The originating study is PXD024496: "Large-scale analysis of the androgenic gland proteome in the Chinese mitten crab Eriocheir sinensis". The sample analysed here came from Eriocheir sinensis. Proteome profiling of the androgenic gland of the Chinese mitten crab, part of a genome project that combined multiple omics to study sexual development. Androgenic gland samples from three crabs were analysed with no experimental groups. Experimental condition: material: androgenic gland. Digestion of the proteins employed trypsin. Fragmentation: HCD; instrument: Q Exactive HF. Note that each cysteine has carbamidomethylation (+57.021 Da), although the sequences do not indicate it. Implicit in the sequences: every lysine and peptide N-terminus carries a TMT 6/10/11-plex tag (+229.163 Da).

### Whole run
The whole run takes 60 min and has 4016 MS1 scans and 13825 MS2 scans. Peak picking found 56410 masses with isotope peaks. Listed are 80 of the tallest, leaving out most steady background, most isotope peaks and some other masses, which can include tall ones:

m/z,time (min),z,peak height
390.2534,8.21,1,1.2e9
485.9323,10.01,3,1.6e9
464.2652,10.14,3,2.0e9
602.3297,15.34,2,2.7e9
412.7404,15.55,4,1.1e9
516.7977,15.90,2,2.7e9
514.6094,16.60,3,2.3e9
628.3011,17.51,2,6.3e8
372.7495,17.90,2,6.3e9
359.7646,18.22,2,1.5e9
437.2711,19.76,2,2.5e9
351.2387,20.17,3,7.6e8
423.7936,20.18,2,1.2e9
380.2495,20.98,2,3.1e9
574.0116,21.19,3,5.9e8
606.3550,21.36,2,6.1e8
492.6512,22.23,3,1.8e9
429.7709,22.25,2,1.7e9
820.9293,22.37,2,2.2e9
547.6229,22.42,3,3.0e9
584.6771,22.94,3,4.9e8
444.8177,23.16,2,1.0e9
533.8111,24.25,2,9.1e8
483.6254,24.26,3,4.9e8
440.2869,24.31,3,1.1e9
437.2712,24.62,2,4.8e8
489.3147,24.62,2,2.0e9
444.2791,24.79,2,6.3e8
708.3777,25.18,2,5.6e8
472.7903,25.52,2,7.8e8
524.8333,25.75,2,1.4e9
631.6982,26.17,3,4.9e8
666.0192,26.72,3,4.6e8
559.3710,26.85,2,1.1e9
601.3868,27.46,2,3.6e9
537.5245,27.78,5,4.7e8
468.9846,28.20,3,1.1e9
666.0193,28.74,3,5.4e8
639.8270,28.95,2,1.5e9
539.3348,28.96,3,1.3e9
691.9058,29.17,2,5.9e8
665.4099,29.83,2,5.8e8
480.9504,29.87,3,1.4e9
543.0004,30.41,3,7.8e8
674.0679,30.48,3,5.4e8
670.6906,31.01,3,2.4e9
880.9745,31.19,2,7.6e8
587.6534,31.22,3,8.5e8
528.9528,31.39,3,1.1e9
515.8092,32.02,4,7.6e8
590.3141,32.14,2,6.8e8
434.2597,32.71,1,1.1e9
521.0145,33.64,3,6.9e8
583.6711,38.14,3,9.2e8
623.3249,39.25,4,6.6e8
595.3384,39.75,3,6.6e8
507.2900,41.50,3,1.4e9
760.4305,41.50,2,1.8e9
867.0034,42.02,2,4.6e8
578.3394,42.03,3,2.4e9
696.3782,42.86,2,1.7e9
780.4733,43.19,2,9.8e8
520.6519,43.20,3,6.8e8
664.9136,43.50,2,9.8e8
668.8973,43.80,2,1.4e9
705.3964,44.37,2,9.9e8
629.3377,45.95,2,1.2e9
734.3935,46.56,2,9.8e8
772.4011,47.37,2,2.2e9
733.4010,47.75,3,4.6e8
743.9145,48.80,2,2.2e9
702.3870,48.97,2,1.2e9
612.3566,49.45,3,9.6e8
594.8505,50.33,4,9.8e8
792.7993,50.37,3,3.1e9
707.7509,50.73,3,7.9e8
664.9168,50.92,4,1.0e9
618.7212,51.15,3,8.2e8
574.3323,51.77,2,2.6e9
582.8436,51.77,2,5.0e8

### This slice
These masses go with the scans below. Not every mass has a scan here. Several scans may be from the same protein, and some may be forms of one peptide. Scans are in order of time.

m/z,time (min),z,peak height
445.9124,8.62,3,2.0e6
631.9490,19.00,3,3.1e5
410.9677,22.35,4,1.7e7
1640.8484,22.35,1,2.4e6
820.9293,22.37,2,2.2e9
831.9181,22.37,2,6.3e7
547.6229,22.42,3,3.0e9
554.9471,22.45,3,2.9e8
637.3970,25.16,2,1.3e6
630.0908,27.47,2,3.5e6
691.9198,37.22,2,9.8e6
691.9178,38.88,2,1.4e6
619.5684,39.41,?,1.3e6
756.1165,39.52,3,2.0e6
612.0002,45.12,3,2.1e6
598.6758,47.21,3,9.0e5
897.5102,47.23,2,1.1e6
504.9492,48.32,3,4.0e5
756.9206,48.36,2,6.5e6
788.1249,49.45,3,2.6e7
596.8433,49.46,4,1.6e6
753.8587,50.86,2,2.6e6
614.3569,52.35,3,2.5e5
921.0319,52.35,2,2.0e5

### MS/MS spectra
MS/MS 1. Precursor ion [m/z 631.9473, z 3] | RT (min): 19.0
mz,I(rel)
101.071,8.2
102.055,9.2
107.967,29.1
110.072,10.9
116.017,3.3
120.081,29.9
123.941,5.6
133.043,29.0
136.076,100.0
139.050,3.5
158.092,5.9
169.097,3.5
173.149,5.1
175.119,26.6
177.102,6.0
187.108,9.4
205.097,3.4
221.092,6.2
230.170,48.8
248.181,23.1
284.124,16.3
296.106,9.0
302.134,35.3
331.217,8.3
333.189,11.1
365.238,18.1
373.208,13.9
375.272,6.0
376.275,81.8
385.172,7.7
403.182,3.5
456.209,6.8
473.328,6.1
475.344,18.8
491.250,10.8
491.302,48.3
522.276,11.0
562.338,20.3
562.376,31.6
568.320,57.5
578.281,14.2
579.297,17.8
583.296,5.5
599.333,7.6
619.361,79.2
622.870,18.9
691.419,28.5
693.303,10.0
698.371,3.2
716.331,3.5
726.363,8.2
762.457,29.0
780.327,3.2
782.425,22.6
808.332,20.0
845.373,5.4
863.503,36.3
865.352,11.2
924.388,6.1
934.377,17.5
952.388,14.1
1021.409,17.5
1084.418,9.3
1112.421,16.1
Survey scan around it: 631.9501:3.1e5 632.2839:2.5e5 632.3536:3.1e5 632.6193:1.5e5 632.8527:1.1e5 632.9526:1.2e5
Fragment ions: y1 (376.28), y2 (491.30), y3 (562.34), y4 (619.36), y5 (782.43), b1 (331.22), b2 (491.25), b3 (578.28), b4 (693.30), b5 (808.33), b6 (865.35), b7 (952.39), b8 (1112.42), b7-H2O (934.38), a7 (924.39), a8 (1084.42), imm(C(cam)) (133.04), imm(Y) (136.08), intact tag (230.17)
Leading candidate: TCSN(deam)DGSCYGADK, 99%

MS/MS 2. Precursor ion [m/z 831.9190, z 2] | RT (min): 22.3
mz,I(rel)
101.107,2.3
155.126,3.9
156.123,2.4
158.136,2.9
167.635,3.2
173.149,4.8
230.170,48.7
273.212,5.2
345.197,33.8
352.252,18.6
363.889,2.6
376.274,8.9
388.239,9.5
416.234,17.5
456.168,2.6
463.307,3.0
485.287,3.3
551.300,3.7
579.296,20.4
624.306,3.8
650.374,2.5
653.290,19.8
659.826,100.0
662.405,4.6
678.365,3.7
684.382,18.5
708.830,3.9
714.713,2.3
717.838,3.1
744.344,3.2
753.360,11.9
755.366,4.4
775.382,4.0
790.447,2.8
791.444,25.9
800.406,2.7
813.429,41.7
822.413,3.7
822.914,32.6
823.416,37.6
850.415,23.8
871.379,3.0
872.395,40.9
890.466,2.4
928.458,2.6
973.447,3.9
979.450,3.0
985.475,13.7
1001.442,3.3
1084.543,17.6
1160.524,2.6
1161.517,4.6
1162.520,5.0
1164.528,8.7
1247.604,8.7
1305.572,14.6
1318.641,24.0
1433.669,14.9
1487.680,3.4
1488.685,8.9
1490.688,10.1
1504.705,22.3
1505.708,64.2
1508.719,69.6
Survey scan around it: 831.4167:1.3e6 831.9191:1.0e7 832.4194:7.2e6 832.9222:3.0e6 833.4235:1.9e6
Fragment ions: y1 (376.27), y2 (463.31), y4 (662.41), y5 (791.44), y6 (928.46), y7 (985.48), y8 (1084.54), y9 (1247.60), y9²⁺ (624.31), y10 (1318.64), y10²⁺ (659.83), b1 (345.20), b2 (416.23), b3 (579.30), b4 (678.37), b6 (872.40), b7 (1001.44), a2 (388.24), a3 (551.30), a4 (650.37), a7 (973.45), prec-H2O²⁺ (822.91), intact tag (230.17), prec-H2O²⁺+i (823.42)
Leading candidate: DAYVGDEAQSK with a sodium ion in place of a proton (+21.982 Da) (unlocalised), 90%

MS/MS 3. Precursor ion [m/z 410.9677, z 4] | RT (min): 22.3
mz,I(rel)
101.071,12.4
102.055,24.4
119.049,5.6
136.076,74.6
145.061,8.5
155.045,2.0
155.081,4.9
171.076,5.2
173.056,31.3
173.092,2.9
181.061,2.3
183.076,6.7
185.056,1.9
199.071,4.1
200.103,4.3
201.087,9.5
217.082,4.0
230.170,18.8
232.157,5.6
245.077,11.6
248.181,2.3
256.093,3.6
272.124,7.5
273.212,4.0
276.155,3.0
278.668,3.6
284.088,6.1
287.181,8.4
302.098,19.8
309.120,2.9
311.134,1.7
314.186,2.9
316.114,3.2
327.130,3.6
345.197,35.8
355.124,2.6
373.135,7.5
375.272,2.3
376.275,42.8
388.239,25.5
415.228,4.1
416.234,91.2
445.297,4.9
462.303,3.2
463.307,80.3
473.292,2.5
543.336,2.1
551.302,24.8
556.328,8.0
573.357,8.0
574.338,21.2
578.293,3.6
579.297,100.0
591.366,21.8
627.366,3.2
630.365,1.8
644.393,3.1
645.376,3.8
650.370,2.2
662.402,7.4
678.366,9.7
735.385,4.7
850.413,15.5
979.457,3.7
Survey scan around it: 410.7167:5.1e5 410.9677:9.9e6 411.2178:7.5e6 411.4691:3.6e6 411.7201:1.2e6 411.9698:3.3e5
Against scan 2, the neutral mass is about 21.98 Da lighter. Recurring here: scan 2's b1, b2, b3, b4, y1, y2 and y4. Shifted by that mass: that scan's b6 to 850.41, b7 to 979.46.
Fragment ions: y1 (376.28), y2 (463.31), y2²⁺ (232.16), y3 (591.37), y4 (662.40), b1 (345.20), b2 (416.23), b3 (579.30), b4 (678.37), b5 (735.39), b6 (850.41), b7 (979.46), y2-H2O (445.30), y3-H2O (573.36), y3-NH3 (574.34), y3-H2O²⁺ (287.18), y4-H2O (644.39), y4-NH3 (645.38), a2 (388.24), a3 (551.30), a4 (650.37), int GD-CO (145.06), int GD (173.06), int EA-CO (173.09), int EA-H2O (183.08), int AQ (200.10), int EA (201.09), int DE-CO (217.08), int DE (245.08), int VGD (272.12), int GDE-H2O (284.09), int GDE (302.10), int DEA (316.11), int GDEA (373.14), imm(Q) (101.07), imm(E) (102.06), imm(Y) (136.08), intact tag (230.17)
Leading candidate: DAYVGDEAQSK, 99%

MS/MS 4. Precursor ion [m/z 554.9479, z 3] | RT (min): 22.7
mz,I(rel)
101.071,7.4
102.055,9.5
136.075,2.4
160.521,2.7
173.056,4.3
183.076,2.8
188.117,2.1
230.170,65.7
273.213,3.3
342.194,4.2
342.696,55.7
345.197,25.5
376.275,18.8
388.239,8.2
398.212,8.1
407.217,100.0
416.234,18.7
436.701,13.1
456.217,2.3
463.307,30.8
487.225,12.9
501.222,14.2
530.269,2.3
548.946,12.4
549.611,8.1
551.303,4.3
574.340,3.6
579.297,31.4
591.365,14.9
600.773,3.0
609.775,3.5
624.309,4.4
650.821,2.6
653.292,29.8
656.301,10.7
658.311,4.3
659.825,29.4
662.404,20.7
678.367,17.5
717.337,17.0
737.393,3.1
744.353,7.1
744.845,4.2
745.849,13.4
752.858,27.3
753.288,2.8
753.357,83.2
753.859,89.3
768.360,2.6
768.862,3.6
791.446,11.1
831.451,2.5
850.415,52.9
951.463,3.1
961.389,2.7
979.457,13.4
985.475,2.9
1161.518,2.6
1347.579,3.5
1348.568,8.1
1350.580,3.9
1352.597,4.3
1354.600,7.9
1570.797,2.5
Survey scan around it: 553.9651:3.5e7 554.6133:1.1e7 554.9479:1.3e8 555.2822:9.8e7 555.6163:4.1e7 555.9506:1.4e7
Same neutral mass as scan 2, in a different charge state and at about the same time. A modification may sit on another residue here, which would move the fragments between the two sites. Shared peaks include scan 2's b3, b4, y1, y2, y4, y7, y9²⁺ and y10²⁺.
Fragment ions: y1 (376.28), y2 (463.31), y3 (591.37), y4 (662.40), y5²⁺ (407.22), y7 (985.48), y9²⁺ (624.31), y10²⁺ (659.83), b1 (345.20), b2 (416.23), b3 (579.30), b4 (678.37), b6 (850.42), y3-NH3 (574.34), y5-H2O²⁺ (398.21), y6-NH3²⁺ (456.22), y10-H2O²⁺ (650.82), a2 (388.24), a3 (551.30), prec-H2O³⁺ (548.95), int GD (173.06), imm(Q) (101.07), imm(Y) (136.08), intact tag (230.17)
Leading candidate: DAYVGDEAQSK with a sodium ion in place of a proton (+21.982 Da); the site is not settled, 90%

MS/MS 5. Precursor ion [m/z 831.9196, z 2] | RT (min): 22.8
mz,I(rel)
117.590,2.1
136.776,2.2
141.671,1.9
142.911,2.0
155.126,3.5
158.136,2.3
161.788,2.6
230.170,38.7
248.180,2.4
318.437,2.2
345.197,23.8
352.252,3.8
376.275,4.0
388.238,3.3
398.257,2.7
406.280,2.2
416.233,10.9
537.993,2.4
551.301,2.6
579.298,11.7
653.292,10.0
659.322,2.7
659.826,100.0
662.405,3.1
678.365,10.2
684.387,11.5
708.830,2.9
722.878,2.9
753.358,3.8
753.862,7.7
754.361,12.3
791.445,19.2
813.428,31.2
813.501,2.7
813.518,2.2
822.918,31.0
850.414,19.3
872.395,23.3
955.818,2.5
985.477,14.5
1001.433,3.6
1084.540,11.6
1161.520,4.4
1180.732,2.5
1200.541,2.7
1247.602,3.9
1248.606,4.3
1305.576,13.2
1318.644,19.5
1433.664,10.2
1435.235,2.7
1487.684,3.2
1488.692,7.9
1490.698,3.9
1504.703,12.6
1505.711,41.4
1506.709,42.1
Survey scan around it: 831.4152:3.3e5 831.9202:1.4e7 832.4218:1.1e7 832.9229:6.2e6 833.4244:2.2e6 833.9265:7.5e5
Same precursor as scan 2. A modification may sit on another residue here, which would move the fragments between the two sites. The peaks in common include that scan's b7, y1, y4, y7, y8, y9, y10 and y10²⁺.
Fragment ions: y1 (376.28), y4 (662.41), y5 (813.43), y7 (985.48), y8 (1084.54), y9 (1247.60), y10 (1318.64), y10²⁺ (659.83), b1 (345.20), b2 (416.23), b3 (579.30), b4 (678.37), b6 (850.41), b7 (1001.43), b9 (1200.54), a2 (388.24), a3 (551.30), prec-H2O²⁺ (822.92), intact tag (230.17), y9+i (1248.61)
Leading candidate: DAYVGDEAQSK with a sodium ion in place of a proton (+21.982 Da); the site is not settled, 90%

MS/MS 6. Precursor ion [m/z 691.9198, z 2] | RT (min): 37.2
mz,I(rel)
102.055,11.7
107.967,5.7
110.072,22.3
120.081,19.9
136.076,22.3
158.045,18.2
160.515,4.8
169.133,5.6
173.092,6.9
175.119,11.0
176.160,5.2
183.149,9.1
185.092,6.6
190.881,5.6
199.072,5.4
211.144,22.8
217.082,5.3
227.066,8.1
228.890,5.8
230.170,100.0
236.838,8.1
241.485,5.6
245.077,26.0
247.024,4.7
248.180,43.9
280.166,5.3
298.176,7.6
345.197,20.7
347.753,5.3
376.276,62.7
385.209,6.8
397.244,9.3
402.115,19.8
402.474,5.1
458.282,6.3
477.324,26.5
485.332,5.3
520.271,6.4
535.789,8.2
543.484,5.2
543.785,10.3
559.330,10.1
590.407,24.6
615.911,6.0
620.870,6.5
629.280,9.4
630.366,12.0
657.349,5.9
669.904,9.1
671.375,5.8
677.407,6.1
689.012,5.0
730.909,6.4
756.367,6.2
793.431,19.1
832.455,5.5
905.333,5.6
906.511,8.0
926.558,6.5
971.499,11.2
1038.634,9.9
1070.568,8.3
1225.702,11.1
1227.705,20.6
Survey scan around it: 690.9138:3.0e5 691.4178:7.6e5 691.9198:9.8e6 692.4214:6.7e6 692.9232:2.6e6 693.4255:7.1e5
Fragment ions: y1 (376.28), y2 (477.32), y3 (590.41), y7 (1038.63), b1 (345.20), b2 (458.28), b3 (559.33), b4 (630.37), b5 (793.43), b6 (906.51), imm(Y) (136.08), intact tag (230.17)
Leading candidate: DLTAYLTK, 95%

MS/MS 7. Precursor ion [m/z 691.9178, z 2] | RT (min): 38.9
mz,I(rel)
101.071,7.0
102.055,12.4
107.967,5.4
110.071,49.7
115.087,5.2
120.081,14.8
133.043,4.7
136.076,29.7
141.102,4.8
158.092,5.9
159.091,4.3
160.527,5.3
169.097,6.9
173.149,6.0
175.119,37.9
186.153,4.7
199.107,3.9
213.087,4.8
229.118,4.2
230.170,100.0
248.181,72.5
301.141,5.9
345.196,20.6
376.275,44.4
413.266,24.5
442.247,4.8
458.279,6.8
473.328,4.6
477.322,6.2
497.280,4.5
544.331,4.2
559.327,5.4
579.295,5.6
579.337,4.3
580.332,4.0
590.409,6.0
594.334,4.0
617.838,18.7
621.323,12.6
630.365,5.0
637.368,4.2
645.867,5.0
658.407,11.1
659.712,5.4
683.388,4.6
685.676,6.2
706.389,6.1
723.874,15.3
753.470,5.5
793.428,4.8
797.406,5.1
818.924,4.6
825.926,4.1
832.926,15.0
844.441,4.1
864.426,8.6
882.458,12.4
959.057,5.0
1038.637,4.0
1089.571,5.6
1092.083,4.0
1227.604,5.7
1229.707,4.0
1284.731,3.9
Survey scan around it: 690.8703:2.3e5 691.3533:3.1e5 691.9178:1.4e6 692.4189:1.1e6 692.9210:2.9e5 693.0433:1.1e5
The same precursor as scan 6, but 2 min later. Shared peaks include scan 6's b2, b3, b4, b5, y1, y2, y3 and y7.
Fragment ions: y1 (376.28), y2 (477.32), y3 (590.41), y4 (753.47), y7 (1038.64), b1 (345.20), b2 (458.28), b3 (559.33), b4 (630.37), b5 (793.43), imm(Y) (136.08), intact tag (230.17)
Leading candidate: DLTAYLTK, 90%

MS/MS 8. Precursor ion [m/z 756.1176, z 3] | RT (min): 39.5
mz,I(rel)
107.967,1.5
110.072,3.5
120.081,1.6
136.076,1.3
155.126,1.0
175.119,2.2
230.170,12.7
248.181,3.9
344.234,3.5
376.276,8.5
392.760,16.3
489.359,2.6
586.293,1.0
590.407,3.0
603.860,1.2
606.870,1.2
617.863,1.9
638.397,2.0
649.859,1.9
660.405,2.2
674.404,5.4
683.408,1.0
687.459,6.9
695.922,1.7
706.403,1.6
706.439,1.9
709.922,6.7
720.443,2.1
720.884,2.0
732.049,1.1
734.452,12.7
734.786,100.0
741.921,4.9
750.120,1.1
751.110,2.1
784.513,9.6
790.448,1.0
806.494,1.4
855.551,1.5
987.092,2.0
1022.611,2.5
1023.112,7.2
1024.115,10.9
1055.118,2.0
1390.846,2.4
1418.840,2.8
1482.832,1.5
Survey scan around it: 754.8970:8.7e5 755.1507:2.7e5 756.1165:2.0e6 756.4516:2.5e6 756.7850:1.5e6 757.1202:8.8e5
Fragment ions: y1 (376.28), y2 (489.36), y3 (590.41), y4 (687.46), y4²⁺ (344.23), y5 (784.51), y5²⁺ (392.76), y6 (855.55), b7²⁺ (649.86), b8²⁺ (706.40), b9 (1482.83), b9²⁺ (741.92), b10²⁺ (790.45), b9-CH4SO (1418.84), prec-CH4SO³⁺ (734.79), prec-H2O³⁺ (750.12), intact tag (230.17)
Leading candidate: M(ox)QKEITALAPPTIK, carrying a sodium ion in place of a proton (+21.982 Da) at an undetermined site, 90%

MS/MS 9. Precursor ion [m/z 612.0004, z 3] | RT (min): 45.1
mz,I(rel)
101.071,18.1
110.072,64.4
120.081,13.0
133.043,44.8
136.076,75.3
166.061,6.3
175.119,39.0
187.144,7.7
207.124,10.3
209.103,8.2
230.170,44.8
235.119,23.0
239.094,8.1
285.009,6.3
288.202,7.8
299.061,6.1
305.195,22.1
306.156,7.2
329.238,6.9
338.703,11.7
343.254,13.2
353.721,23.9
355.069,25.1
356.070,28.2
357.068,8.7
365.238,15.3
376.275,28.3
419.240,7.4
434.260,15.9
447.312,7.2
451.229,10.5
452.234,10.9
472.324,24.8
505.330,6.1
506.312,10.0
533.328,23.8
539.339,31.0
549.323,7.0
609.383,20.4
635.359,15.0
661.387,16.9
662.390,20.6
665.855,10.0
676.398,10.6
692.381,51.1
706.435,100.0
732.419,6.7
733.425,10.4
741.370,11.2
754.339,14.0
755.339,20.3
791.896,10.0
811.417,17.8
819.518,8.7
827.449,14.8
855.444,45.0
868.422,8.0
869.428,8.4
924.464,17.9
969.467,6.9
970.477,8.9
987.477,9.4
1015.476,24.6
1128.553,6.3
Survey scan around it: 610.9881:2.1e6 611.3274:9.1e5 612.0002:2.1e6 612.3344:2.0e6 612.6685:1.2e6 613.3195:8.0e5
Fragment ions: y1 (175.12), y2 (288.20), y4 (472.32), y5 (609.38), y5²⁺ (305.20), y6 (706.44), y6²⁺ (353.72), y7 (819.52), b1 (343.25), b3 (635.36), b4 (692.38), b5 (855.44), b6 (1015.48), b7 (1128.55), a5 (827.45), a6 (987.48), int PH-CO (207.12), int HA (209.10), int PH (235.12), int PHA (306.16), int LPHA (419.24), imm(H) (110.07), imm(C(cam)) (133.04), imm(Y) (136.08), intact tag (230.17)
Leading candidate: IYEGYCLPHAILR, 99%

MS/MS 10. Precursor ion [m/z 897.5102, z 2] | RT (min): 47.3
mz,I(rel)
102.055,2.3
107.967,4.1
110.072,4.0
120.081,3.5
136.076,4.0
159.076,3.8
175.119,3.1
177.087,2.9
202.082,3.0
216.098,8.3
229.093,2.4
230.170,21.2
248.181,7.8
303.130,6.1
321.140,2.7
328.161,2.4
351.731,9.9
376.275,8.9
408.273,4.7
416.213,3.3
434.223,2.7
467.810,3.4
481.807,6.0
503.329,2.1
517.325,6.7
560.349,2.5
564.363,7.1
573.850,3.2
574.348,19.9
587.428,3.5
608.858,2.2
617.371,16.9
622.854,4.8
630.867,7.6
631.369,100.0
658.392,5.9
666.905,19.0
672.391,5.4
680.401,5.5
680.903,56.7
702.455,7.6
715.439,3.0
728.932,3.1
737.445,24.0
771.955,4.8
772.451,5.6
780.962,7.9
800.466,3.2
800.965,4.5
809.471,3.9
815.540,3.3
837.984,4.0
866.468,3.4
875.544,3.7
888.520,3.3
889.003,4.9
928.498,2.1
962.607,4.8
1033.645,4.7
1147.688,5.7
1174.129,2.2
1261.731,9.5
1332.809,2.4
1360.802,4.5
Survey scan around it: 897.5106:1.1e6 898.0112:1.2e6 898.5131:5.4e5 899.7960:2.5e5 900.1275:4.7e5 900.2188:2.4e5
Fragment ions: y2 (177.09), y4 (321.14), y5 (434.22), b1 (587.43), b2 (702.46), b3 (815.54), b4 (962.61), b5 (1033.65), b6 (1147.69), b6²⁺ (574.35), b7 (1261.73), b7²⁺ (631.37), b8 (1360.80), b8²⁺ (680.90), b9²⁺ (737.45), b10²⁺ (780.96), b11²⁺ (809.47), b12²⁺ (837.98), y1-H2O (102.06), y2-H2O (159.08), y3-H2O (216.10), y4-H2O (303.13), y5-H2O (416.21), b7-NH3²⁺ (622.85), b8-NH3²⁺ (672.39), b9-NH3²⁺ (728.93), b10-H2O²⁺ (771.96), b10-NH3²⁺ (772.45), b11-H2O²⁺ (800.47), b11-NH3²⁺ (800.97), a8 (1332.81), prec-NH3²⁺ (889.00), int SGG (202.08), int NN (229.09), int NNV (328.16), imm(F) (120.08), intact tag (230.17)
Leading candidate: KDLFANNVLSGGT, 99%

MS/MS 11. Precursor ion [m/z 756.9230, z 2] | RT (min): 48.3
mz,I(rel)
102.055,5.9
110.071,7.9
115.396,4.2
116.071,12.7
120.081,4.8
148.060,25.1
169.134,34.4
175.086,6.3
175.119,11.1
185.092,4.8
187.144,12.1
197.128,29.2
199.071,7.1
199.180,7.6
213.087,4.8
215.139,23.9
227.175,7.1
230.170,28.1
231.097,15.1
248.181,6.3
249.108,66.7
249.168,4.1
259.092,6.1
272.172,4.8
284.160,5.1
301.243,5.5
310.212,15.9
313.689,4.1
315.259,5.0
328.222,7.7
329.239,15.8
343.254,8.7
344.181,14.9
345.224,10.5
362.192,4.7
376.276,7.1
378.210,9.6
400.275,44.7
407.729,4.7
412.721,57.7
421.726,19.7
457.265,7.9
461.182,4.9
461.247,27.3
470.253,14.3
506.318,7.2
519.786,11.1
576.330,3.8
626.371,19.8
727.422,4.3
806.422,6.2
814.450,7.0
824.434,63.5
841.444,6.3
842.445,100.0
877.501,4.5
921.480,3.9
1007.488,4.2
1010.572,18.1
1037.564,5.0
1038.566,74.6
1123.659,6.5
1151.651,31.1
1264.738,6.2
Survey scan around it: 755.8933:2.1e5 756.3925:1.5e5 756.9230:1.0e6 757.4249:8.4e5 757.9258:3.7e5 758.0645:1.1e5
Fragment ions: y1 (148.06), y2 (249.11), y3 (362.19), b1 (329.24), b2 (400.28), b4 (626.37), b6 (842.45), b8 (1038.57), b9 (1151.65), b10 (1264.74), y2-H2O (231.10), y3-H2O (344.18), y4-H2O (457.27), b6-H2O (824.43), b7-H2O (921.48), a1 (301.24), a6 (814.45), a8 (1010.57), a9 (1123.66), int PV-CO (169.13), int SP (185.09), int LT-CO (187.14), int PV (197.13), int LL-CO (199.18), int LT (215.14), int LL (227.18), int EE (259.09), int SPV (284.16), int PVL (310.21), int LLT (328.22), imm(E) (102.06), intact tag (230.17)
Leading candidate: VAPEESPVLLTE, 99%

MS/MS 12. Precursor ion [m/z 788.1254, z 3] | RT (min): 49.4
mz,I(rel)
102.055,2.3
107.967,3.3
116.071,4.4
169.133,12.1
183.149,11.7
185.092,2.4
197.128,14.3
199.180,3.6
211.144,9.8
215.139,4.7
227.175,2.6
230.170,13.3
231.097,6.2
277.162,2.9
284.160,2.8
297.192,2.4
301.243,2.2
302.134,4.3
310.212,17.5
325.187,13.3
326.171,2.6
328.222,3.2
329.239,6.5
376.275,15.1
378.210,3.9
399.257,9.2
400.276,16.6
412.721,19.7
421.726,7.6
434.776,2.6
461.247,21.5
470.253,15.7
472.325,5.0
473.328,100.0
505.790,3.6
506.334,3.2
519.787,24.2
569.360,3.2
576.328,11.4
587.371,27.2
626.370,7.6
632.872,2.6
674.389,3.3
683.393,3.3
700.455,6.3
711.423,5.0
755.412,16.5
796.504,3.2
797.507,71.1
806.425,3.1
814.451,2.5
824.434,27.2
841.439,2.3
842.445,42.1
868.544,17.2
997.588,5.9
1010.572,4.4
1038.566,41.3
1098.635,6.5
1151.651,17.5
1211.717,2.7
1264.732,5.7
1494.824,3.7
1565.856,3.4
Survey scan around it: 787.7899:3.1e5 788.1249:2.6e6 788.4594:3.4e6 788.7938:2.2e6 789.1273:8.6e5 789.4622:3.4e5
Relative to scan 11, this peptide measures about 849.52 Da heavier. The peaks in common include that scan's b1, b2, b4, b6, b8, b9 and b10. Moved by the same mass: scan 11's y1 to 997.59 (y7 here), y2 to 1098.64 (y8 here), y3 to 1211.72 (y9 here).
Fragment ions: y1 (376.28), y2 (473.33), y3 (587.37), y4 (700.46), y5 (797.51), y5²⁺ (399.26), y6 (868.54), y6²⁺ (434.78), y7 (997.59), y8 (1098.64), y9 (1211.72), b1 (329.24), b2 (400.28), b4 (626.37), b5 (755.41), b6 (842.45), b8 (1038.57), b9 (1151.65), b10 (1264.73), b12 (1494.82), b13 (1565.86), y3-H2O (569.36), b6-H2O (824.43), a1 (301.24), a6 (814.45), a8 (1010.57), int PV-CO (169.13), int PL-CO (183.15), int SP (185.09), int PV (197.13), int LL-CO (199.18), int PL (211.14), int LT (215.14), int LL (227.18), int TE (231.10), int SPV (284.16), int TEA (302.13), int PVL (310.21), int PLN (325.19), int LLT (328.22), imm(E) (102.06), intact tag (230.17)
Leading candidate: VAPEESPVLLTEAPLNPK, 99%

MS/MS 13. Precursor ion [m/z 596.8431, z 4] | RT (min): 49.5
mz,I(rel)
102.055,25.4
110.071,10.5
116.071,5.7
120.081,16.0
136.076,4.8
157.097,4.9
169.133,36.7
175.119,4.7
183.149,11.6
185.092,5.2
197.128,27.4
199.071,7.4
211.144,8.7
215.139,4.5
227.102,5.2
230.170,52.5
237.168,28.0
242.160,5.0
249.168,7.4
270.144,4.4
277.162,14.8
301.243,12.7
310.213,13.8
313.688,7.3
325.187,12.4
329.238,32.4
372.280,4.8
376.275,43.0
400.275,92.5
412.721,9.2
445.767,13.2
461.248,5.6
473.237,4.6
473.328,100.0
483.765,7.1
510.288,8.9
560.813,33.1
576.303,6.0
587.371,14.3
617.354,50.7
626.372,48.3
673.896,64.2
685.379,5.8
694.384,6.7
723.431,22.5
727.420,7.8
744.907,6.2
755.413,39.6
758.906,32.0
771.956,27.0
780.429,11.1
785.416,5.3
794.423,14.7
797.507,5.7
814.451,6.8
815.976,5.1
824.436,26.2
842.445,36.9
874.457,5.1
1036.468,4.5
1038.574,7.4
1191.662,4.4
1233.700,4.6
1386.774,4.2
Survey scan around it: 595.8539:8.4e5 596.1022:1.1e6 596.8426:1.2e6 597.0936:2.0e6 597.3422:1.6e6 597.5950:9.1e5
Compared with scan 12, this peptide measures about 21.99 Da heavier. Recurring here: that scan's b4, b5, b6, b8, y1, y2, y3 and y5. Moved by the same mass: scan 12's y9 to 1233.70.
Fragment ions: y1 (376.28), y2 (473.33), y2²⁺ (237.17), y3 (587.37), y5 (797.51), y7²⁺ (510.29), y8²⁺ (560.81), y9 (1233.70), y9²⁺ (617.35), y10²⁺ (673.90), y11²⁺ (723.43), y12²⁺ (771.96), b1 (329.24), b2 (400.28), b4 (626.37), b5 (755.41), b6 (842.45), b8 (1038.57), b6-H2O (824.44), a1 (301.24), a2 (372.28), a5 (727.42), a6 (814.45), int SP-CO (157.10), int PV-CO (169.13), int PL-CO (183.15), int SP (185.09), int PV (197.13), int PL (211.14), int LT (215.14), int PE (227.10), int PVL (310.21), int PLN (325.19), imm(E) (102.06), intact tag (230.17)
Leading candidate: VAPEESPVLLTEAPLNPK, carrying a sodium ion in place of a proton (+21.982 Da) at an undetermined site, 90%

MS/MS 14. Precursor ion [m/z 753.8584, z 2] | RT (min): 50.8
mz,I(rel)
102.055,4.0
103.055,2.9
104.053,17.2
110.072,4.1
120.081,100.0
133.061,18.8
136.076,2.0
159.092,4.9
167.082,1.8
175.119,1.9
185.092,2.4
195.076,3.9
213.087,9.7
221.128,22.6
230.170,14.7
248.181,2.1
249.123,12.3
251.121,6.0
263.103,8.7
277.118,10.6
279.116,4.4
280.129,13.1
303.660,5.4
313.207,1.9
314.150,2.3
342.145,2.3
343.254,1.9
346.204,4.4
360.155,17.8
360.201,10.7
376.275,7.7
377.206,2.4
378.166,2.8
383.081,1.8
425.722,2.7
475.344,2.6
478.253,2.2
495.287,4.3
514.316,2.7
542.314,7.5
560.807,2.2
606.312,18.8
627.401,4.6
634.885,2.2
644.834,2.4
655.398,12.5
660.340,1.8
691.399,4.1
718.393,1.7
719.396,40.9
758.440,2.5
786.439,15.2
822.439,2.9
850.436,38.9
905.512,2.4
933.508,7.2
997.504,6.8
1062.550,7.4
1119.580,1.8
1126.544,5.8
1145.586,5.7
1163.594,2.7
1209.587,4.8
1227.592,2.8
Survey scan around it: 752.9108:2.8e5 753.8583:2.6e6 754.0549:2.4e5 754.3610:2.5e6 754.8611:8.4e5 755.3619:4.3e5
Fragment ions: y1 (133.06), y2 (280.13), b1 (377.21), b2 (478.25), b3 (606.31), b4 (719.40), b5 (850.44), b6 (997.50), b7 (1126.54), b8 (1227.59), y2-NH3 (263.10), b3-CH4SO (542.31), b4-CH4SO (655.40), b5-CH4SO (786.44), b6-CH4SO (933.51), b7-CH4SO (1062.55), b8-CH4SO (1163.59), b8-H2O (1209.59), a4 (691.40), a5 (822.44), int TF-CO (221.13), int TF (249.12), int MF-CO (251.12), int FE (277.12), int MF (279.12), int FET-H2O (360.16), int FET (378.17), imm(E) (102.06), imm(M) (104.05), imm(F) (120.08), intact tag (230.17)
Leading candidate: M(ox)TQIMFETFN, 99%

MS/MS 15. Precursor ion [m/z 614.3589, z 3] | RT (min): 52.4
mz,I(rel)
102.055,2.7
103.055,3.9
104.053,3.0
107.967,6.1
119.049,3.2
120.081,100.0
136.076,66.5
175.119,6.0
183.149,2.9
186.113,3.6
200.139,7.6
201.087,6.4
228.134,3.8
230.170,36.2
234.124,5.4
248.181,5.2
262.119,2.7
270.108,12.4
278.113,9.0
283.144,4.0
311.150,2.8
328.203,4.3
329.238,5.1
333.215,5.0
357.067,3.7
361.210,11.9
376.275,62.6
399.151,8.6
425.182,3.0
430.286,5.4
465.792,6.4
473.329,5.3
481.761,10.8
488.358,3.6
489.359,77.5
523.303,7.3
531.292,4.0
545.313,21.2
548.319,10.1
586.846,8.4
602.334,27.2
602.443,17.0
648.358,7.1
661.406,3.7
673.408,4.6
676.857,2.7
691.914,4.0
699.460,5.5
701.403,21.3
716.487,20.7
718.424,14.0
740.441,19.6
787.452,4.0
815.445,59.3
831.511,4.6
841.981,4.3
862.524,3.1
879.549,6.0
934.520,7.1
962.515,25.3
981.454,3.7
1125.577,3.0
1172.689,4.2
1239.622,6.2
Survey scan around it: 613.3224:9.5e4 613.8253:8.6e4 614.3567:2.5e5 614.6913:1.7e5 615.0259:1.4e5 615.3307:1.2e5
Fragment ions: y1 (376.28), y2 (489.36), y3 (602.44), y4 (716.49), y5 (879.55), b1 (329.24), b2 (430.29), b3 (545.31), b4 (602.33), b5 (701.40), b6 (815.45), b7 (962.52), b8 (1125.58), b9 (1239.62), y4-NH3 (699.46), y5-NH3 (862.52), a5 (673.41), a6 (787.45), a7 (934.52), int NI-CO (200.14), int NI (228.13), int NF-CO (234.12), int NF (262.12), int YN (278.11), int NFY (425.18), imm(F) (120.08), imm(Y) (136.08), intact tag (230.17)
Leading candidate: VTN(deam)GVNFYNILK, 99%

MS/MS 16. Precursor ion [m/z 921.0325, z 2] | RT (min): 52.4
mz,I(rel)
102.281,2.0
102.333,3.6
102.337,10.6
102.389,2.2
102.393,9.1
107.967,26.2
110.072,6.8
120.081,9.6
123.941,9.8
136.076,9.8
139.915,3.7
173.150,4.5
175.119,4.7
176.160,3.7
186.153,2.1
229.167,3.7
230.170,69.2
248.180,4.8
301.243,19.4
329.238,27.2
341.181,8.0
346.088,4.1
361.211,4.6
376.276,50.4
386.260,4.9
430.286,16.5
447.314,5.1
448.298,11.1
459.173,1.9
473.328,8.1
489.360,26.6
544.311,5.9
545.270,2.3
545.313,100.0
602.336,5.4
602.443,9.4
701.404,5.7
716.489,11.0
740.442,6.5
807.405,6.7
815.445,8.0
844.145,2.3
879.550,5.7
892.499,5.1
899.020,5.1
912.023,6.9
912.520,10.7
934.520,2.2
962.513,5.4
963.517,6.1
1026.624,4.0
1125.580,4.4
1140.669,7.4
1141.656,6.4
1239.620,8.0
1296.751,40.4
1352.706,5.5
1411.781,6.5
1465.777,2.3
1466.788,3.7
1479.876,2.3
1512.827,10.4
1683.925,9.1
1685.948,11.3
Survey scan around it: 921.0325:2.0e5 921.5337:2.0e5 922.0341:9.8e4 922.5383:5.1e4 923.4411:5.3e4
The same neutral mass as scan 15, at another charge and at about the same time. Shared peaks include that scan's b7, b8, b9, y1, y2, y3, y4 and y5.
Fragment ions: y1 (376.28), y2 (489.36), y3 (602.44), y4 (716.49), y5 (879.55), y6 (1026.62), y7 (1140.67), y9 (1296.75), y10 (1411.78), y11 (1512.83), b1 (329.24), b2 (430.29), b3 (545.31), b4 (602.34), b5 (701.40), b6 (815.45), b7 (962.51), b8 (1125.58), b9 (1239.62), b10 (1352.71), b11 (1465.78), a1 (301.24), a7 (934.52), prec-H2O²⁺ (912.02), prec-NH3²⁺ (912.52), imm(F) (120.08), imm(Y) (136.08), intact tag (230.17), b7+i (963.52), b11+i (1466.79)
Leading candidate: VTN(deam)GVNFYNILK, 99%

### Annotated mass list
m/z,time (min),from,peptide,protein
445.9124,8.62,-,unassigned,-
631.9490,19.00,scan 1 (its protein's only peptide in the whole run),TCSN(deam)DGSCYGADK,Crustin (C5MTC7) (rests on one peptide)
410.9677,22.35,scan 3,DAYVGDEAQSK,ActSK1
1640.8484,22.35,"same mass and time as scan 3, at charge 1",DAYVGDEAQSK,ActSK1
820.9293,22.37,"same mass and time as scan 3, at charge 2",DAYVGDEAQSK,ActSK1
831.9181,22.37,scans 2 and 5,"DAYVGDEAQSK and a sodium ion in place of a proton (+21.982 Da), position not fixed by the fragments",ActSK1
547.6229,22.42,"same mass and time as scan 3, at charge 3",DAYVGDEAQSK,ActSK1
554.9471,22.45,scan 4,DAYVGDEAQSK with a sodium ion in place of a proton (+21.982 Da); the site is not settled,ActSK1
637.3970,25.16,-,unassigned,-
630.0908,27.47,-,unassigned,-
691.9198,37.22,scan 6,DLTAYLTK,ActSK1
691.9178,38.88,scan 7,DLTAYLTK,ActSK1
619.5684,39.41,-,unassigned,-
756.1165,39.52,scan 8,M(ox)QKEITALAPPTIK with a sodium ion in place of a proton (+21.982 Da) (unlocalised),ActSK1
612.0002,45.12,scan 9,IYEGYCLPHAILR,ActSK1
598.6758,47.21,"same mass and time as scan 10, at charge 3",KDLFANNVLSGGT,ActSK1
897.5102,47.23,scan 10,KDLFANNVLSGGT,ActSK1
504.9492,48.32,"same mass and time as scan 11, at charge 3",VAPEESPVLLTE,ActSK1
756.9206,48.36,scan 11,VAPEESPVLLTE,ActSK1
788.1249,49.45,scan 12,VAPEESPVLLTEAPLNPK,ActSK1
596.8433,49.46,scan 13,"VAPEESPVLLTEAPLNPK and a sodium ion in place of a proton (+21.982 Da), position not fixed by the fragments",ActSK1
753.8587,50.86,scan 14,M(ox)TQIMFETFN,a variant or close relative of ActSK1
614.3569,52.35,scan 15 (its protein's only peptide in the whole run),VTN(deam)GVNFYNILK,RISC (rests on one peptide)
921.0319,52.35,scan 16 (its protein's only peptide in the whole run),VTN(deam)GVNFYNILK,RISC (rests on one peptide)

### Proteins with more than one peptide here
- Scans 2, 3, 4, 5, 6, 7, 8, 9, 10, 11, 12, 13 and 14: 8 peptides of Skeletal muscle actin 1 (ActSK1, A0A0B5J9E4, Eriocheir sinensis) or of its close relatives.